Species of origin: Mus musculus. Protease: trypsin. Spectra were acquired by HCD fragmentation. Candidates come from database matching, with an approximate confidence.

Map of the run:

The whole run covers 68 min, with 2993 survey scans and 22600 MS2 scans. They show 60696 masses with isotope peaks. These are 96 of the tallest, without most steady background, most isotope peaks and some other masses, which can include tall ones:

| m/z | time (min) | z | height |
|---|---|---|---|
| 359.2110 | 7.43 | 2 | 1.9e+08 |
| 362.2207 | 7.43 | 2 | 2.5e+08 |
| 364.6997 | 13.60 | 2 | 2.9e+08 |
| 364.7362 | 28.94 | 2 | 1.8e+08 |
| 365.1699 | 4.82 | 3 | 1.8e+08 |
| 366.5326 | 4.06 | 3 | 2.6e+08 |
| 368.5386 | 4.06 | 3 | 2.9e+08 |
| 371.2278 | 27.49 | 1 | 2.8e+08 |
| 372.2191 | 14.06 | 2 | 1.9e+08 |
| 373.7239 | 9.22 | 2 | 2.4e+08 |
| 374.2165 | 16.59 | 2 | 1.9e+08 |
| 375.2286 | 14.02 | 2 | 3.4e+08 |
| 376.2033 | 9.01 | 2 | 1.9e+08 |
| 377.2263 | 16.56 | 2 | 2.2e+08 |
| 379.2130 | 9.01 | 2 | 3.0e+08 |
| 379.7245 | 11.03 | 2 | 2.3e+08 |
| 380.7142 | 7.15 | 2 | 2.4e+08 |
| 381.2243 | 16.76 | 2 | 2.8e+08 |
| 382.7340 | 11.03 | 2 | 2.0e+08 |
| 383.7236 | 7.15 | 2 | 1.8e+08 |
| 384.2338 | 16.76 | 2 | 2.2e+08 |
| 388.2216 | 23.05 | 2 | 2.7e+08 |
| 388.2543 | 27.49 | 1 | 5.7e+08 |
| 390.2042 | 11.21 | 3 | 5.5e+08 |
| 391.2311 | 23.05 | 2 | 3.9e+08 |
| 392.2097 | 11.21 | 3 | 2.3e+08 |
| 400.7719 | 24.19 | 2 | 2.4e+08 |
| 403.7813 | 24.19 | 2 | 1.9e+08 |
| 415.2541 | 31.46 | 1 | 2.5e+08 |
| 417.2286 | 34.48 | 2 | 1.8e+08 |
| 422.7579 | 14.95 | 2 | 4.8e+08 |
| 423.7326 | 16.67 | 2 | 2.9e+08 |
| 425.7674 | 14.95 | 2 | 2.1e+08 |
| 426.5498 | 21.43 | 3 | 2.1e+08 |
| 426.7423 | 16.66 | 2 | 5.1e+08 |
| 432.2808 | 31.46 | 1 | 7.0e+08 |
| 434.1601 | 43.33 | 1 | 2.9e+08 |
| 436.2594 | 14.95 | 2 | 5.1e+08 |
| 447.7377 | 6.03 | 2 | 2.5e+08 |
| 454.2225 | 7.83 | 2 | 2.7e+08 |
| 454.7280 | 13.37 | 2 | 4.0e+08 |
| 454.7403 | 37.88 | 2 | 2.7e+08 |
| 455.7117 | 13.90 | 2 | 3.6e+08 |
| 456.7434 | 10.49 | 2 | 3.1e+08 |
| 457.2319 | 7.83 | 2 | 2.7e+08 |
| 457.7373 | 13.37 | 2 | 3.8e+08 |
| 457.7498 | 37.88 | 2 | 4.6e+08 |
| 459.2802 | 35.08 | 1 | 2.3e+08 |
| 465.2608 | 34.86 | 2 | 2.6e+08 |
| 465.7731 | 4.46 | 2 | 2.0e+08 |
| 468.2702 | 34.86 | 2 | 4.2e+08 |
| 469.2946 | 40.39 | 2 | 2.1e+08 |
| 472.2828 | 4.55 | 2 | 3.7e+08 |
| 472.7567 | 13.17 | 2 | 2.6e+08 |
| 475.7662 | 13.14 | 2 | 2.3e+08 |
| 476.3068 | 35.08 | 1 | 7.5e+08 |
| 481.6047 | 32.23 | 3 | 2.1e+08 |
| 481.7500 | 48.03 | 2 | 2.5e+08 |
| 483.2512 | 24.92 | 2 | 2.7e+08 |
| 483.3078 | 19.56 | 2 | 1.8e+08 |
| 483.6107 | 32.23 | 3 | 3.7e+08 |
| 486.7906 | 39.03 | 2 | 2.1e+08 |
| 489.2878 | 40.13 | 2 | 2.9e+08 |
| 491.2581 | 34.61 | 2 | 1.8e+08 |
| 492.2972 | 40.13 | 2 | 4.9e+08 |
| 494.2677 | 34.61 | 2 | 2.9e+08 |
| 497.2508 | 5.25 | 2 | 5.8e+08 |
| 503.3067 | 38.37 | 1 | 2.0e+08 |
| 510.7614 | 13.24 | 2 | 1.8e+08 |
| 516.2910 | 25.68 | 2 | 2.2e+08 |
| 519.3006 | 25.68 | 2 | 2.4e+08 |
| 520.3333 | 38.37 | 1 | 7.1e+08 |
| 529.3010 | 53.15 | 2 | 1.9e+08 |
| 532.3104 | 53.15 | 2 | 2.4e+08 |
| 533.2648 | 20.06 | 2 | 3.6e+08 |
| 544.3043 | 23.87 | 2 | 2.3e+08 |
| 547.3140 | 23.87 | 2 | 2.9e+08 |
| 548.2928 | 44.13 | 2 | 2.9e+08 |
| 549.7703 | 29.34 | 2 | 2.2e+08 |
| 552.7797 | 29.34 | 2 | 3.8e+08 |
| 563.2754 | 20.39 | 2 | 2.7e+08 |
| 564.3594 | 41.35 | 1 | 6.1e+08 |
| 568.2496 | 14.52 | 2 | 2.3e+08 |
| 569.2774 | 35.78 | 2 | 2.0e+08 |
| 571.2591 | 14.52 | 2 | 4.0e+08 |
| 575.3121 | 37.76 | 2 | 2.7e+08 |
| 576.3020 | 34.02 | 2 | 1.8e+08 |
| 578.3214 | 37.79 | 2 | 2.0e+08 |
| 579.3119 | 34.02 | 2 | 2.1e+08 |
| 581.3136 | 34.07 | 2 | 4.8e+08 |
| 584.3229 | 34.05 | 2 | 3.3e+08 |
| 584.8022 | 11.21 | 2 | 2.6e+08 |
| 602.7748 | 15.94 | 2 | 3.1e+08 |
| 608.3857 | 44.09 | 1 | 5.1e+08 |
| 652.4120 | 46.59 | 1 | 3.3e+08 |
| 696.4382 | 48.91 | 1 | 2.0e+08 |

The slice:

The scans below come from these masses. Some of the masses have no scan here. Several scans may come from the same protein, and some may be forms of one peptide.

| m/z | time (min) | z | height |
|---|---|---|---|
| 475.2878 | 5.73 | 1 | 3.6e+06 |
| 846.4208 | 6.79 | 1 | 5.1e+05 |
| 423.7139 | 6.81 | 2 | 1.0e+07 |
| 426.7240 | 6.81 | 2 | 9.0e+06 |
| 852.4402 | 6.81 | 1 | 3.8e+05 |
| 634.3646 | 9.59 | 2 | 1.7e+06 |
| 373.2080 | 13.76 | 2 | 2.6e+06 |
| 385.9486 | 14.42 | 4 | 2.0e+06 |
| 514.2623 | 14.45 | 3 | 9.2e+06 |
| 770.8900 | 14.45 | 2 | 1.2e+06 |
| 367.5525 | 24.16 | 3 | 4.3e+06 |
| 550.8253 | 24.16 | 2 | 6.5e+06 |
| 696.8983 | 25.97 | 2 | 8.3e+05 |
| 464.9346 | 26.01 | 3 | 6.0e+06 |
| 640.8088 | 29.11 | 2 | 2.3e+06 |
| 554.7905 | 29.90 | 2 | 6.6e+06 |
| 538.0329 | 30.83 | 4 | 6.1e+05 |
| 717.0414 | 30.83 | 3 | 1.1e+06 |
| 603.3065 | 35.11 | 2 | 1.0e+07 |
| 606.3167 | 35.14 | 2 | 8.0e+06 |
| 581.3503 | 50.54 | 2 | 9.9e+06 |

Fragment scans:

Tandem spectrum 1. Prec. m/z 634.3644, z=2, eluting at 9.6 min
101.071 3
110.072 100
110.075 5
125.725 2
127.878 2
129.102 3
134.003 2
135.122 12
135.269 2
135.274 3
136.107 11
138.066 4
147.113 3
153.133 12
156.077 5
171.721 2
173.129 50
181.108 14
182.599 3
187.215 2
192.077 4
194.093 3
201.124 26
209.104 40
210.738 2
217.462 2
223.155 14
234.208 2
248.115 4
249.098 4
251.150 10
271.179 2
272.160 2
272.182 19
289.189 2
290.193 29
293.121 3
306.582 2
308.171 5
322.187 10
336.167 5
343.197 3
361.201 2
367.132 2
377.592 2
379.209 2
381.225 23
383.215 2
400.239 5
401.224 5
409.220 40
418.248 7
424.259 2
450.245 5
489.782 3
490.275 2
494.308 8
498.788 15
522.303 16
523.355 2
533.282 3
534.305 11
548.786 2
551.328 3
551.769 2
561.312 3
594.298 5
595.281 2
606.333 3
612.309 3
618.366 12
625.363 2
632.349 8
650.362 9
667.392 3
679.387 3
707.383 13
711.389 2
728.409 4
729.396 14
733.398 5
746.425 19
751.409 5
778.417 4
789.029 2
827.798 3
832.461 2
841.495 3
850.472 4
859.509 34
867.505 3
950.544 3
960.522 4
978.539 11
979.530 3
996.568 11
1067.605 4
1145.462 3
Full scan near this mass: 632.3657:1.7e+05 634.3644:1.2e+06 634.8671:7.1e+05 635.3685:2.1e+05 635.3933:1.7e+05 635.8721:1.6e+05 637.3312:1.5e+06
Peak annotations: 153.13 = y1, 290.19 = y2, 418.25 = y3, 618.37 = y5, 746.43 = y6, 859.51 = y7, 996.57 = y8, 498.79 = y8^2, 1067.61 = y9, 534.31 = y9^2, 201.12 = b2, 272.16 = b3, 409.22 = b4, 522.30 = b5, 650.36 = b6, 751.41 = b7, 850.47 = b8, 978.54 = b9, 135.12 = y1-18, 136.11 = y1-17, 272.18 = y2-18, 400.24 = y3-18, 401.22 = y3-17, 728.41 = y6-18, 729.40 = y6-17, 841.50 = y7-18, 489.78 = y8-18^2, 490.28 = y8-17^2, 632.35 = b6-18, 733.40 = b7-18, 832.46 = b8-18, 960.52 = b9-18, 173.13 = a2, 381.23 = a4, 494.31 = a5, 950.54 = a9, 625.36 = parent-18^2, 181.11 = int AH-28, 209.10 = int AH, 223.16 = int HI-28, 251.15 = int HI, 308.17 = int VAH, 322.19 = int AHI, 343.20 = int IQT, 379.21 = int HIQ, 450.25 = int AHIQ, 101.07 = Q immonium, 110.07 = H immonium
Peptide matches:
* TVAHIQTVQHK[+6.0201] | secure
Protein: Long-chain specific acyl-CoA dehydrogenase, mitochondrial (Acadl, P51174)

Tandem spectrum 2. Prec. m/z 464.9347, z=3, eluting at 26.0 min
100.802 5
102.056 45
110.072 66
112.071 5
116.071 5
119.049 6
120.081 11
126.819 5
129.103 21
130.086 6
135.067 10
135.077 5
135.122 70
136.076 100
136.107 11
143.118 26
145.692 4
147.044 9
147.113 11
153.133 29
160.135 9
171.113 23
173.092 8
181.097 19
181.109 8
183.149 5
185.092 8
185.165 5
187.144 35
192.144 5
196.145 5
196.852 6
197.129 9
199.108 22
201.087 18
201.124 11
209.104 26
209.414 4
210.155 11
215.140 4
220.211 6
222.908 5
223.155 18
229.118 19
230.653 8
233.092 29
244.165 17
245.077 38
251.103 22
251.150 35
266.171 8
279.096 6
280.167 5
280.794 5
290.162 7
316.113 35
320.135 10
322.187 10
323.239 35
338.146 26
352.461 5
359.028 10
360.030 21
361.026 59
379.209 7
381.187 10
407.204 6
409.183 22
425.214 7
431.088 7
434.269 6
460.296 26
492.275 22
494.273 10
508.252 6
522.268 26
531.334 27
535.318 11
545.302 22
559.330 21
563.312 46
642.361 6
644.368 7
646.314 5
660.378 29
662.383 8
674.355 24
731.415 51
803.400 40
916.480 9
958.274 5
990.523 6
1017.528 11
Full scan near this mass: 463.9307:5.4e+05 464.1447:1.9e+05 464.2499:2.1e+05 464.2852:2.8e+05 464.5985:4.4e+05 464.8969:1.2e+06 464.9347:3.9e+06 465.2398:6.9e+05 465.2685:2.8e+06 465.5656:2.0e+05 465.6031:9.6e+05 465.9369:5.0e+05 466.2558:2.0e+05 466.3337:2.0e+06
Peak annotations: 153.13 = y1, 210.16 = y2, 323.24 = y3, 460.30 = y4, 230.65 = y4^2, 531.33 = y5, 266.17 = y5^2, 660.38 = y6, 731.42 = y7, 492.28 = b4, 563.31 = b5, 662.38 = b6, 135.12 = y1-18, 136.11 = y1-17, 192.14 = y2-18, 642.36 = y6-18, 545.30 = b5-18, 644.37 = b6-18, 916.48 = b9-17, 220.21 = a2, 535.32 = a5, 316.11 = int DEA, 320.14 = int EAH-18, 322.19 = int AHL, 338.15 = int EAH, 379.21 = int AHLG, 409.18 = int AEAH, 102.06 = E immonium, 110.07 = H immonium
Peptide matches:
* K[+6.0201]LDEAVAEAHLGK[+6.0201] | secure
Protein: Adenosylhomocysteinase (Ahcy, P50247)

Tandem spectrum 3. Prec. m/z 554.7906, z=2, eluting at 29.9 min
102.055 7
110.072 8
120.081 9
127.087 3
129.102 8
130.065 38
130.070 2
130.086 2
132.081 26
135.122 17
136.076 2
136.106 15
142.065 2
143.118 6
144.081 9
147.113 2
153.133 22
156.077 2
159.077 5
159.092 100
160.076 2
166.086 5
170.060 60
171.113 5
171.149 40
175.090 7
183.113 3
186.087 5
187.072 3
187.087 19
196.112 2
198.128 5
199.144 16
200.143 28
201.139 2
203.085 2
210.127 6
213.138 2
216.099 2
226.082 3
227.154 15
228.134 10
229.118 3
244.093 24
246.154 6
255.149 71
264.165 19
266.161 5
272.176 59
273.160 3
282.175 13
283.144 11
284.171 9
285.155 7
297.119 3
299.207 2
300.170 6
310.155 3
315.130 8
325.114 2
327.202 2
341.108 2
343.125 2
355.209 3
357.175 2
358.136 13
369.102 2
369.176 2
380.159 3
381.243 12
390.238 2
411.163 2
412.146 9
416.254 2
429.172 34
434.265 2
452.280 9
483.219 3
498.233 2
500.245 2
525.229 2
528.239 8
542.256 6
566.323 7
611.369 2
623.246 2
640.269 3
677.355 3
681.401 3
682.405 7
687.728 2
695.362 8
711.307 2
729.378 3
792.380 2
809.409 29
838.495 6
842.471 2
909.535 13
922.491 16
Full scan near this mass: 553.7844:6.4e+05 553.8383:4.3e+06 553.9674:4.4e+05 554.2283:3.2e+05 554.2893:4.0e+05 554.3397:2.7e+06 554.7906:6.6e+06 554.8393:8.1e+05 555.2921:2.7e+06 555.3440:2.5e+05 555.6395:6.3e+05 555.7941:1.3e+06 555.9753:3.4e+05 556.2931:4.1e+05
Peak annotations: 153.13 = y1, 282.18 = y2, 381.24 = y3, 452.28 = y4, 566.32 = y5, 695.36 = y6, 809.41 = y7, 922.49 = y8, 300.17 = b2, 135.12 = y1-18, 136.11 = y1-17, 264.17 = y2-18, 434.27 = y4-18, 677.36 = y6-18, 792.38 = y7-17, 640.27 = b5-17, 711.31 = b6-17, 272.18 = a2, 285.16 = int NAV, 297.12 = int ENA-18, 315.13 = int ENA, 357.18 = int LNE, 358.14 = int NEN, 429.17 = int NENA, 102.06 = E immonium, 159.09 = W immonium
Peptide matches:
* WLNENAVEK[+6.0201] | secure
Protein: Adenosylhomocysteinase (Ahcy, P50247)

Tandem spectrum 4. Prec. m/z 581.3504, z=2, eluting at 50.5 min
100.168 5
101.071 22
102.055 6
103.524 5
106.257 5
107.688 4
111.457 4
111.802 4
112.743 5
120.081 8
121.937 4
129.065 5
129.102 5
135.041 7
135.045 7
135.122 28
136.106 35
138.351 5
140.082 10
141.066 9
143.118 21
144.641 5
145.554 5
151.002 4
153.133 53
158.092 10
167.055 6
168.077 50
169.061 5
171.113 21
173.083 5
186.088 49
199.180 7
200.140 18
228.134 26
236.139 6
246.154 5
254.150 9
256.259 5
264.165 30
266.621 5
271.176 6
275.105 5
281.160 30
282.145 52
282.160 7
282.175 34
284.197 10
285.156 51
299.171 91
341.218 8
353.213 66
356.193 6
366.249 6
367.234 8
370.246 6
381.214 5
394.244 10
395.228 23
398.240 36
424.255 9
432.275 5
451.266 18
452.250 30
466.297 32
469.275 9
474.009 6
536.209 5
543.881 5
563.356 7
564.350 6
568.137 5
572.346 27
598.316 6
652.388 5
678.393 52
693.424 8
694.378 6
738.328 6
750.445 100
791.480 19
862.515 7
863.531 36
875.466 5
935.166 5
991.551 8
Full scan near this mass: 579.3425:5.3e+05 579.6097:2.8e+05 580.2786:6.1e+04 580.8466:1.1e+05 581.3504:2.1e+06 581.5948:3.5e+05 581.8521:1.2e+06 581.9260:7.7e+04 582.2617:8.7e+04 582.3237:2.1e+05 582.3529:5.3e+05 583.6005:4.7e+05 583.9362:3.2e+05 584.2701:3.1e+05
Peak annotations: 153.13 = y1, 282.18 = y2, 353.21 = y3, 466.30 = y4, 693.42 = y6, 750.45 = y7, 863.53 = y8, 186.09 = b2, 299.17 = b3, 469.28 = b5, 135.12 = y1-18, 136.11 = y1-17, 264.17 = y2-18, 282.16 = y5-17^2, 168.08 = b2-18, 169.06 = b2-17, 281.16 = b3-18, 282.15 = b3-17, 394.24 = b4-18, 395.23 = b4-17, 451.27 = b5-18, 452.25 = b5-17, 564.35 = b6-18, 678.39 = b7-18, 791.48 = b8-18, 862.52 = b9-18, 991.55 = b10-18, 101.07 = a1, 158.09 = a2, 271.18 = a3, 572.35 = parent-18^2, 143.12 = int GL-28, 171.11 = int GL, 200.14 = int IN-28, 228.13 = int IN, 284.20 = int GLL, 285.16 = int GIN, 341.22 = int INI, 398.24 = int LGIN, 102.06 = E immonium
Peptide matches:
* QGLLGINIAEK[+6.0201] | secure
Protein: Long-chain specific acyl-CoA dehydrogenase, mitochondrial (Acadl, P51174)

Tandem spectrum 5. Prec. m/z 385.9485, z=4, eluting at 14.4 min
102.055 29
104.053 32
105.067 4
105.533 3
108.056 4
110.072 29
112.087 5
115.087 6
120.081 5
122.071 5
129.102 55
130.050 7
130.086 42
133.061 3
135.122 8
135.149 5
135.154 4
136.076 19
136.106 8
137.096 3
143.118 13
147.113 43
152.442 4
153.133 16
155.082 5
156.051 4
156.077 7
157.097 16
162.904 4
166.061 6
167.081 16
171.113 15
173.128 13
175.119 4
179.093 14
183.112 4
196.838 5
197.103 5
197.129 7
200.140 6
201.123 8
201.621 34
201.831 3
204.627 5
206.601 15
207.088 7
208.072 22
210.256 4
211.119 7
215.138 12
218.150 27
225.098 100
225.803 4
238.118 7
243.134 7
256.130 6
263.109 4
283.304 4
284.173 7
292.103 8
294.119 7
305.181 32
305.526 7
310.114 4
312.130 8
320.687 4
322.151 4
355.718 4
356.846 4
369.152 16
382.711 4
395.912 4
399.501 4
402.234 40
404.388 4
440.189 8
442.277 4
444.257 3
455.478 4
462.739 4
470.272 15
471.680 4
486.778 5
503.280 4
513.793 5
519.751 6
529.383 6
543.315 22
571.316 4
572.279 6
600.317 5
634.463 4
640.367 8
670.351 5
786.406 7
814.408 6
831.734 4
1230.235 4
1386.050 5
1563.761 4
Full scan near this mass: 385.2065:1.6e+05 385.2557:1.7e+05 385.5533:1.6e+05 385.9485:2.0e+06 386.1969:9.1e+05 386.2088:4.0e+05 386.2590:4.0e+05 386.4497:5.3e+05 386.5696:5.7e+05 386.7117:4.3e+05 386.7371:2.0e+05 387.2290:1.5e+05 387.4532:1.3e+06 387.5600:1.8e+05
Peak annotations: 147.11 = y1, 218.15 = y2, 305.18 = y3, 402.23 = y4, 201.62 = y4^2, 503.28 = y5, 486.78 = y9^2, 225.10 = b2, 312.13 = b3, 369.15 = b4, 440.19 = b5, 519.75 = b10^2, 129.10 = y1-18, 130.09 = y1-17, 200.14 = y2-18, 201.12 = y2-17, 207.09 = b2-18, 294.12 = b3-18, 197.10 = a2, 238.12 = int PSA-18, 256.13 = int PSA, 470.27 = int EARL, 102.06 = E immonium, 110.07 = H immonium, 112.09 = R-17 immonium
Peptide matches:
* SHSGAEARLETPSAK | secure
Protein: Long-chain specific acyl-CoA dehydrogenase, mitochondrial (Acadl, P51174)

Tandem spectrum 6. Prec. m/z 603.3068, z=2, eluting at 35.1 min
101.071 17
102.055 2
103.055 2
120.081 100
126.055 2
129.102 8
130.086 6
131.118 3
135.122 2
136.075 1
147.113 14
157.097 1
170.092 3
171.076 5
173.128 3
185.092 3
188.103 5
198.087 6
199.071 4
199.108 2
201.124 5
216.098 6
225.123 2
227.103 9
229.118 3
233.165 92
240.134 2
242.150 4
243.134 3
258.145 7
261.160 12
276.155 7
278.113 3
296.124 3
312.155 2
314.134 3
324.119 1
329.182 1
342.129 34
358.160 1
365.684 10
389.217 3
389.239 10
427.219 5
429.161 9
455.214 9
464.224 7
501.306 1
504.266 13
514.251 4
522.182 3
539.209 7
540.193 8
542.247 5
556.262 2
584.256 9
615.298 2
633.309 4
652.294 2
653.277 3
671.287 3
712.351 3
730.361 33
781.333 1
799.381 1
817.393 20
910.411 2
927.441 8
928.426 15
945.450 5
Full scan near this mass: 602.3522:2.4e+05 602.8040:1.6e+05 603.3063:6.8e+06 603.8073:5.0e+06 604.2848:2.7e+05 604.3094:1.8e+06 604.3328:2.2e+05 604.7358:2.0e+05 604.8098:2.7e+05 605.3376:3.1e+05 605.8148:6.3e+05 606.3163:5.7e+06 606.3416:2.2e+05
Peak annotations: 147.11 = y1, 276.16 = y2, 389.24 = y3, 504.27 = y4, 633.31 = y5, 730.36 = y6, 365.68 = y6^2, 817.39 = y7, 945.45 = y8, 261.16 = b2, 389.22 = b3, 129.10 = y1-18, 130.09 = y1-17, 258.15 = y2-18, 615.30 = y5-18, 712.35 = y6-18, 799.38 = y7-18, 927.44 = y8-18, 928.43 = y8-17, 464.22 = y8-18^2, 233.17 = a2, 157.10 = int SP-28, 185.09 = int SP, 188.10 = int QS-28, 198.09 = int QS-18, 199.11 = int PE-28, 201.12 = int DL-28, 216.10 = int QS, 225.12 = int LE-18, 227.10 = int PE, 229.12 = int DL, 242.15 = int IQ, 243.13 = int LE, 296.12 = int SPE-18, 314.13 = int SPE, 324.12 = int PED-18, 329.18 = int IQS, 342.13 = int PED, 358.16 = int EDL, 429.16 = int SPED, 455.21 = int PEDL, 584.26 = int PEDLE, 101.07 = Q immonium, 102.06 = E immonium, 120.08 = F immonium
Peptide matches:
* FIQSPEDLEK | secure
Protein: Glutathione S-transferase A1 (Gsta1, P13745) (or a close relative)

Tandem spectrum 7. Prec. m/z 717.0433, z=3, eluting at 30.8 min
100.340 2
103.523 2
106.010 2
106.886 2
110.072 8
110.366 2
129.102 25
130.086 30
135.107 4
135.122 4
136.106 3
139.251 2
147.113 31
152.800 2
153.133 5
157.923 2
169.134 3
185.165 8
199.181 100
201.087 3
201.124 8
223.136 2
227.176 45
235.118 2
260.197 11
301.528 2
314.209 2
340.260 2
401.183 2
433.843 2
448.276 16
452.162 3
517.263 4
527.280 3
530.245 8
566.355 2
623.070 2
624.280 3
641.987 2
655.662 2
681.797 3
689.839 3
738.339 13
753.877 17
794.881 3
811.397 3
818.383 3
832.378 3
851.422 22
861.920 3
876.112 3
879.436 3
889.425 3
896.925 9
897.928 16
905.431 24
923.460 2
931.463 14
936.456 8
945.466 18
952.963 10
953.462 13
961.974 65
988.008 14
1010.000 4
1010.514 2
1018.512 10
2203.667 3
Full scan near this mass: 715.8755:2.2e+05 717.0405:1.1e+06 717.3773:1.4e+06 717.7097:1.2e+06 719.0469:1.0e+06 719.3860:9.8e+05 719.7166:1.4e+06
Peak annotations: 147.11 = y1, 260.20 = y2, 448.28 = y4, 753.88 = y13^2, 811.40 = y14^2, 861.92 = y15^2, 905.43 = y16^2, 961.97 = y17^2, 1018.51 = y18^2, 227.18 = b2, 340.26 = b3, 851.42 = b15^2, 945.47 = b17^2, 129.10 = y1-18, 130.09 = y1-17, 896.93 = y16-17^2, 952.96 = y17-18^2, 953.46 = y17-17^2, 1010.00 = y18-17^2, 936.46 = b17-18^2, 199.18 = a2, 201.12 = int LS, 314.21 = int LLS
Peptide matches:
* LLLSTDSARQSREEDTSLK | secure
Protein: Amino acid transporter heavy chain SLC3A2 (Slc3a2, P10852)

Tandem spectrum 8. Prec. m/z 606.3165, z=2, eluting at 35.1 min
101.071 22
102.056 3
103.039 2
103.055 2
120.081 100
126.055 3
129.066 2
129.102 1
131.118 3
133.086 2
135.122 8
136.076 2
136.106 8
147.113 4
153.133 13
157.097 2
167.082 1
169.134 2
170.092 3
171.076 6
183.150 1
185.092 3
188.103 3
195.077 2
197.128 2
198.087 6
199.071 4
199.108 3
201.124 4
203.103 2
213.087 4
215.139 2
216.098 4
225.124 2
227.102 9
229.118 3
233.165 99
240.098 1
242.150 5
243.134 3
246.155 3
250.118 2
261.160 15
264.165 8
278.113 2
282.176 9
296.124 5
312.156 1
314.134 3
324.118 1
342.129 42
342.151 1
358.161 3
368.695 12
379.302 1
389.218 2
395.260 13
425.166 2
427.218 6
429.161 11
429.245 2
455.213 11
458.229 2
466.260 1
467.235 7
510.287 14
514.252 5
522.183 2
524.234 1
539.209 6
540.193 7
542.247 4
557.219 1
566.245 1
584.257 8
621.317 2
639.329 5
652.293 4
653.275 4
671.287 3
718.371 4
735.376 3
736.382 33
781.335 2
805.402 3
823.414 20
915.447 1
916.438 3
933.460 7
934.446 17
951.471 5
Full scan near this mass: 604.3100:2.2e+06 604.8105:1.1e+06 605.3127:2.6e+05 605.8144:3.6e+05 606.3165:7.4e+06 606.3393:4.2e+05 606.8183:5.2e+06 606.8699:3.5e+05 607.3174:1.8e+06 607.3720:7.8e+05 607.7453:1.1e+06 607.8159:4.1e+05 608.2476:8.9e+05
Compared with scan 6, this peptide measures about 6.02 Da heavier. The peaks in common include scan 6's b2 and b3. Shifted by that mass: scan 6's y1 to 153.13, y2 to 282.18, y3 to 395.26, y4 to 510.29, y5 to 639.33.
Peak annotations: 153.13 = y1, 282.18 = y2, 395.26 = y3, 510.29 = y4, 639.33 = y5, 736.38 = y6, 368.70 = y6^2, 823.41 = y7, 951.47 = y8, 261.16 = b2, 389.22 = b3, 135.12 = y1-18, 136.11 = y1-17, 264.17 = y2-18, 621.32 = y5-18, 718.37 = y6-18, 805.40 = y7-18, 933.46 = y8-18, 934.45 = y8-17, 467.24 = y8-18^2, 233.17 = a2, 157.10 = int SP-28, 167.08 = int SP-18, 185.09 = int SP, 188.10 = int QS-28, 198.09 = int QS-18, 199.11 = int PE-28, 201.12 = int DL-28, 215.14 = int LE-28, 216.10 = int QS, 225.12 = int LE-18, 227.10 = int PE, 229.12 = int DL, 242.15 = int IQ, 243.13 = int LE, 296.12 = int SPE-18, 314.13 = int SPE, 324.12 = int PED-18, 342.13 = int PED, 358.16 = int EDL, 429.16 = int SPED, 455.21 = int PEDL, 584.26 = int PEDLE, 101.07 = Q immonium, 102.06 = E immonium, 120.08 = F immonium
Peptide matches:
* FIQSPEDLEK[+6.0201] | secure
Protein: Glutathione S-transferase A1 (Gsta1, P13745) (or a close relative)

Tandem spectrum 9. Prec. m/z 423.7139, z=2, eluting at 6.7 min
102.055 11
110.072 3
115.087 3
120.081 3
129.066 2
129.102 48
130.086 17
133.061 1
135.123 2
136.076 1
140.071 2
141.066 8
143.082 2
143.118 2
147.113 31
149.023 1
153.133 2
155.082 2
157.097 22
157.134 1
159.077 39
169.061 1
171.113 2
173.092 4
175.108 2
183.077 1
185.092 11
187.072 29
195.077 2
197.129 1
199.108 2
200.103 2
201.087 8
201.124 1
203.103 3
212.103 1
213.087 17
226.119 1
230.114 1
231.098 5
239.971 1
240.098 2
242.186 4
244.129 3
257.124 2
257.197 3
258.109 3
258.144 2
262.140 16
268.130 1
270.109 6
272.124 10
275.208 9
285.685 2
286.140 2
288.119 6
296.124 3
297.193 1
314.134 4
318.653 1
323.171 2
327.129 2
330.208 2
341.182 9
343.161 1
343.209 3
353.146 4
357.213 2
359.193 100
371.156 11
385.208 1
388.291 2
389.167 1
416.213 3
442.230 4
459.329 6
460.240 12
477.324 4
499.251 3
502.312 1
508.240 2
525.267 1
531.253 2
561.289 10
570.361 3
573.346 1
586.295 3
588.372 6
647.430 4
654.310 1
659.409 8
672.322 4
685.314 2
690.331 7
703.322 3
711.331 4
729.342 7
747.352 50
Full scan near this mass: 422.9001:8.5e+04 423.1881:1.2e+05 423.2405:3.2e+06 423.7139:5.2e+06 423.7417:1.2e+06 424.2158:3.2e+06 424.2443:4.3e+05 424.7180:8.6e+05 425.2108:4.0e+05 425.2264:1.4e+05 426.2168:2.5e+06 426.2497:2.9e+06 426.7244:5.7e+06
Peak annotations: 147.11 = y1, 262.14 = y2, 359.19 = y3, 460.24 = y4, 561.29 = y5, 690.33 = y6, 747.35 = y7, 157.10 = b2, 286.14 = b3, 130.09 = y1-17, 244.13 = y2-18, 341.18 = y3-18, 442.23 = y4-18, 672.32 = y6-18, 729.34 = y7-18, 268.13 = b3-18, 129.10 = a2, 258.14 = a3, 171.11 = int TP-28, 175.11 = int TT-28, 185.09 = int PD-28, 199.11 = int TP, 203.10 = int TT, 213.09 = int PD, 231.10 = int ET, 270.11 = int GET-18, 288.12 = int GET, 296.12 = int TPD-18, 314.13 = int TPD, 389.17 = int GETT, 102.06 = E immonium
Peptide matches:
* VGETTPDK | secure
Protein: NADH dehydrogenase [ubiquinone] flavoprotein 2, mitochondrial (Ndufv2, Q9D6J6)
Apparently also in the isolation window: DAAEAIKK (2+, m/z 423.24): 187.07 = b2, 258.11 = b3, 275.21 = y2, 388.29 = y3, 459.33 = y4, 588.37 = y5, 659.41 = y6

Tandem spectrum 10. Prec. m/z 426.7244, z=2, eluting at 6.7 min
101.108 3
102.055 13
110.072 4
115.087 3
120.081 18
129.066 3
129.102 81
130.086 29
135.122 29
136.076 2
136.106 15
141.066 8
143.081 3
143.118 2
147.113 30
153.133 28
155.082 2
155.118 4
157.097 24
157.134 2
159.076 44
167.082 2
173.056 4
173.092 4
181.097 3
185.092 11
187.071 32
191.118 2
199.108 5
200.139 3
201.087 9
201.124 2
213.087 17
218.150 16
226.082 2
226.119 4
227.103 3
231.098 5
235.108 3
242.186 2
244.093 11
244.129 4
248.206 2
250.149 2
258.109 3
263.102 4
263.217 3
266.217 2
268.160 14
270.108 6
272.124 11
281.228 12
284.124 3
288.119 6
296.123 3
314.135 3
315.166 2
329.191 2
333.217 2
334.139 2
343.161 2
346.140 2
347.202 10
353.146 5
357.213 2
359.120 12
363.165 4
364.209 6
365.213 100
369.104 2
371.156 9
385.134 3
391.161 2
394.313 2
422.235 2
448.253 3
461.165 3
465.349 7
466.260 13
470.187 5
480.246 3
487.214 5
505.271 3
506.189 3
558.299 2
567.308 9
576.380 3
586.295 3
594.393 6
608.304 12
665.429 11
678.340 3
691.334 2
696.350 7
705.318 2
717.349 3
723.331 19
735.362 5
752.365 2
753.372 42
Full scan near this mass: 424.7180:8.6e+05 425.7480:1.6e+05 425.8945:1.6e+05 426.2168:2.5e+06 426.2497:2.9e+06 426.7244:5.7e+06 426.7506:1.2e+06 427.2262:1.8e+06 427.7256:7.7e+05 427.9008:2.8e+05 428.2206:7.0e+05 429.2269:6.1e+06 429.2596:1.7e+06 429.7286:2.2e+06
Relative to scan 9, the neutral mass is about 6.02 Da heavier. Recurring here: scan 9's b2. Shifted by that mass: that scan's y1 to 153.13, y2 to 268.16, y3 to 365.21, y4 to 466.26, y5 to 567.31.
Peak annotations: 153.13 = y1, 268.16 = y2, 365.21 = y3, 466.26 = y4, 567.31 = y5, 696.35 = y6, 753.37 = y7, 157.10 = b2, 135.12 = y1-18, 136.11 = y1-17, 250.15 = y2-18, 347.20 = y3-18, 448.25 = y4-18, 678.34 = y6-18, 735.36 = y7-18, 129.10 = a2, 270.11 = int GET-18, 288.12 = int GET, 296.12 = int TPD-18, 314.14 = int TPD, 102.06 = E immonium
Peptide matches:
* VGETTPDK[+6.0201] | secure
Protein: NADH dehydrogenase [ubiquinone] flavoprotein 2, mitochondrial (Ndufv2, Q9D6J6)

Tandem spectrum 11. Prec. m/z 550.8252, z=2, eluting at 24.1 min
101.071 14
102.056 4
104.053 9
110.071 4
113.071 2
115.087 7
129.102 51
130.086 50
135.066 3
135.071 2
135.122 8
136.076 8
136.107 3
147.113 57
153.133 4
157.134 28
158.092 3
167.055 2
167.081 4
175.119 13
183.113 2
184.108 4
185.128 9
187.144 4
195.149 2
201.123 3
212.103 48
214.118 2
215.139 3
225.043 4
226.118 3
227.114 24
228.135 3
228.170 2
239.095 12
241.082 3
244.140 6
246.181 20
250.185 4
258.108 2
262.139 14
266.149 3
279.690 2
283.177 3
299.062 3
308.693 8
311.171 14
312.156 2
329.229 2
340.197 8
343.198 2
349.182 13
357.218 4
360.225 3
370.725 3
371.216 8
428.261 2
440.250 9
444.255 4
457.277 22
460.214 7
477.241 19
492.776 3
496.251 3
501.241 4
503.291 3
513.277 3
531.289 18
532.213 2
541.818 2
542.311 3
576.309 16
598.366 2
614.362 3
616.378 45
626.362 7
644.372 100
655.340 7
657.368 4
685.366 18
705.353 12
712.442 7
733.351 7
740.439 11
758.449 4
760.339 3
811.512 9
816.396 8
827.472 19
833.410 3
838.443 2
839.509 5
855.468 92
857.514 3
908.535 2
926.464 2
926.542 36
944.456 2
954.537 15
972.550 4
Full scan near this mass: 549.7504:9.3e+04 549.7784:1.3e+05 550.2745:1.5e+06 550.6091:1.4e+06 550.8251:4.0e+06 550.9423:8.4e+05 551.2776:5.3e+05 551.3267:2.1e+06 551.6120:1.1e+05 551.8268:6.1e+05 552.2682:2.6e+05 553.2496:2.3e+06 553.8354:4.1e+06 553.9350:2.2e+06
Peak annotations: 147.11 = y1, 246.18 = y2, 360.23 = y3, 457.28 = y4, 857.51 = y8, 244.14 = b2, 444.26 = b4, 531.29 = b5, 266.15 = b5^2, 644.37 = b6, 371.22 = b7^2, 855.47 = b8, 954.54 = b9, 129.10 = y1-18, 130.09 = y1-17, 228.17 = y2-18, 343.20 = y3-17, 440.25 = y4-17, 227.11 = b2-17, 340.20 = b3-17, 513.28 = b5-18, 626.36 = b6-18, 838.44 = b8-17, 329.23 = a3, 503.29 = a5, 616.38 = a6, 827.47 = a8, 926.54 = a9, 541.82 = parent-18^2, 542.31 = parent-17^2, 183.11 = int IS-18, 184.11 = int PN-28, 201.12 = int IS, 212.10 = int PN, 214.12 = int NV, 311.17 = int PNV
Peptide matches:
* SRISSLPNVK | secure
Protein: Glutathione S-transferase A1 (Gsta1, P13745) (or a close relative)
Apparently also in the isolation window: ALSRQEMQEVQSSR (3+, m/z 550.27): 175.12 = y1, 185.13 = b2, 349.18 = y3, 428.26 = b4, 477.24 = y4, 576.31 = y5, 685.37 = b6, 705.35 = y6, 833.41 = y7, 944.46 = b8

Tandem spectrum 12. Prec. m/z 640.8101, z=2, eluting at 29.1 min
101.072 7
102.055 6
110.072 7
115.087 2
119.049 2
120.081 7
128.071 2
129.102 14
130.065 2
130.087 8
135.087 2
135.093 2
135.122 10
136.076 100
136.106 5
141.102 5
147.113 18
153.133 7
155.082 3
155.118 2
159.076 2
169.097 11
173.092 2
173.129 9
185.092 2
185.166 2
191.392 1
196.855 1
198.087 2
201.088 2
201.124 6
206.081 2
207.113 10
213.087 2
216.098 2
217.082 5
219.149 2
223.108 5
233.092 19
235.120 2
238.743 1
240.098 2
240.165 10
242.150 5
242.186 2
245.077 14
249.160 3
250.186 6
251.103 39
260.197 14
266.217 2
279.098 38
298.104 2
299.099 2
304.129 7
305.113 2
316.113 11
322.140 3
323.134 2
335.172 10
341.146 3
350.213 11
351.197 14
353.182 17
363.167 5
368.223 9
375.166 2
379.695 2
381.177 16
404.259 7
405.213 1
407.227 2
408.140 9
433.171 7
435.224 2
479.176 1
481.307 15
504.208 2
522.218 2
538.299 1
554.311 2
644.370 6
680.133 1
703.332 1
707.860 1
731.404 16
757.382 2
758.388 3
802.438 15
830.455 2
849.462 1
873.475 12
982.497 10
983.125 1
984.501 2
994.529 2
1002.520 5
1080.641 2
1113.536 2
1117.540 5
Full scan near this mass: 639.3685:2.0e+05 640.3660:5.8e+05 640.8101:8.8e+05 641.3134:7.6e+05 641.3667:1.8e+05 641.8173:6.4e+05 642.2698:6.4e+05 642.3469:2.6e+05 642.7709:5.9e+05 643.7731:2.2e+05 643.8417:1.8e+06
Peak annotations: 153.13 = y1, 240.17 = y2, 368.22 = y3, 481.31 = y4, 644.37 = y5, 731.40 = y6, 802.44 = y7, 873.48 = y8, 1002.52 = y9, 1117.54 = y10, 279.10 = b2, 408.14 = b3, 479.18 = b4, 135.12 = y1-18, 136.11 = y1-17, 350.21 = y3-18, 351.20 = y3-17, 984.50 = y9-18, 251.10 = a2, 159.08 = int AS, 173.09 = int EA-28, 198.09 = int QS-18, 201.09 = int EA, 216.10 = int QS, 217.08 = int DE-28, 242.15 = int IQ, 245.08 = int DE, 298.10 = int DEA-18, 304.13 = int ASY-18, 316.11 = int DEA, 322.14 = int ASY, 405.21 = int YIQ, 435.22 = int ASYI, 101.07 = Q immonium, 102.06 = E immonium, 136.08 = Y immonium
Peptide matches:
* YDEAASYIQSK[+6.0201] | secure
Protein: Guanine nucleotide-binding protein G(i) subunit alpha-2 (Gnai2, P08752)

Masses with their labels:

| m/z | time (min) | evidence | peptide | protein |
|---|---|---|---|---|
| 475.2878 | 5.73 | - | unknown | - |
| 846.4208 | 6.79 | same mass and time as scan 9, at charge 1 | VGETTPDK | Ndufv2 |
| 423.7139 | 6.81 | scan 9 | VGETTPDK | Ndufv2 |
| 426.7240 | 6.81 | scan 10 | VGETTPDK[+6.0201] | Ndufv2 |
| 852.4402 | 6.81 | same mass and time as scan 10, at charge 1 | VGETTPDK[+6.0201] | Ndufv2 |
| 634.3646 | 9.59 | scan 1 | TVAHIQTVQHK[+6.0201] | Acadl |
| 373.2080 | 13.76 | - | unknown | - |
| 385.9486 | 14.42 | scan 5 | SHSGAEARLETPSAK | Acadl |
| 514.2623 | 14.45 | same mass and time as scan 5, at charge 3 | SHSGAEARLETPSAK | Acadl |
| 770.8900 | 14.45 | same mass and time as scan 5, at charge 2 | SHSGAEARLETPSAK | Acadl |
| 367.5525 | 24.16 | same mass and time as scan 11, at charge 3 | SRISSLPNVK | Gsta1 (or a close relative) |
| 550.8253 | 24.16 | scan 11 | SRISSLPNVK | Gsta1 (or a close relative) |
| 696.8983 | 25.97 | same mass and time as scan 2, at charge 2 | K[+6.0201]LDEAVAEAHLGK[+6.0201] | Ahcy |
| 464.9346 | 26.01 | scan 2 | K[+6.0201]LDEAVAEAHLGK[+6.0201] | Ahcy |
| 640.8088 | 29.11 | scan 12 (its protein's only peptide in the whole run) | YDEAASYIQSK[+6.0201] | Gnai2 (rests on one peptide) |
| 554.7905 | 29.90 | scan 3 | WLNENAVEK[+6.0201] | Ahcy |
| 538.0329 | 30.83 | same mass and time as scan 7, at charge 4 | LLLSTDSARQSREEDTSLK | Slc3a2 |
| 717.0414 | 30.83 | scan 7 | LLLSTDSARQSREEDTSLK | Slc3a2 |
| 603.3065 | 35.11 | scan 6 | FIQSPEDLEK | Gsta1 (or a close relative) |
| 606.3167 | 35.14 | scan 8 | FIQSPEDLEK[+6.0201] | Gsta1 (or a close relative) |
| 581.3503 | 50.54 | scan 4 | QGLLGINIAEK[+6.0201] | Acadl |

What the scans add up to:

- Scans 1, 4 and 5: 3 peptides of Long-chain specific acyl-CoA dehydrogenase, mitochondrial (Acadl, P51174). These scans cover residues 28-42, 96-106 and 323-333 of its 430 residues.
- Scans 2 and 3: 2 peptides of Adenosylhomocysteinase (Ahcy, P50247). These scans cover residues 310-318 and 389-401 of its 432 residues.
- Scans 6, 8 and 11: 2 peptides of Glutathione S-transferase A1 (Gsta1, P13745). These scans cover residues 34-43 and 186-195 of its 223 residues. Each could also come from a close relative.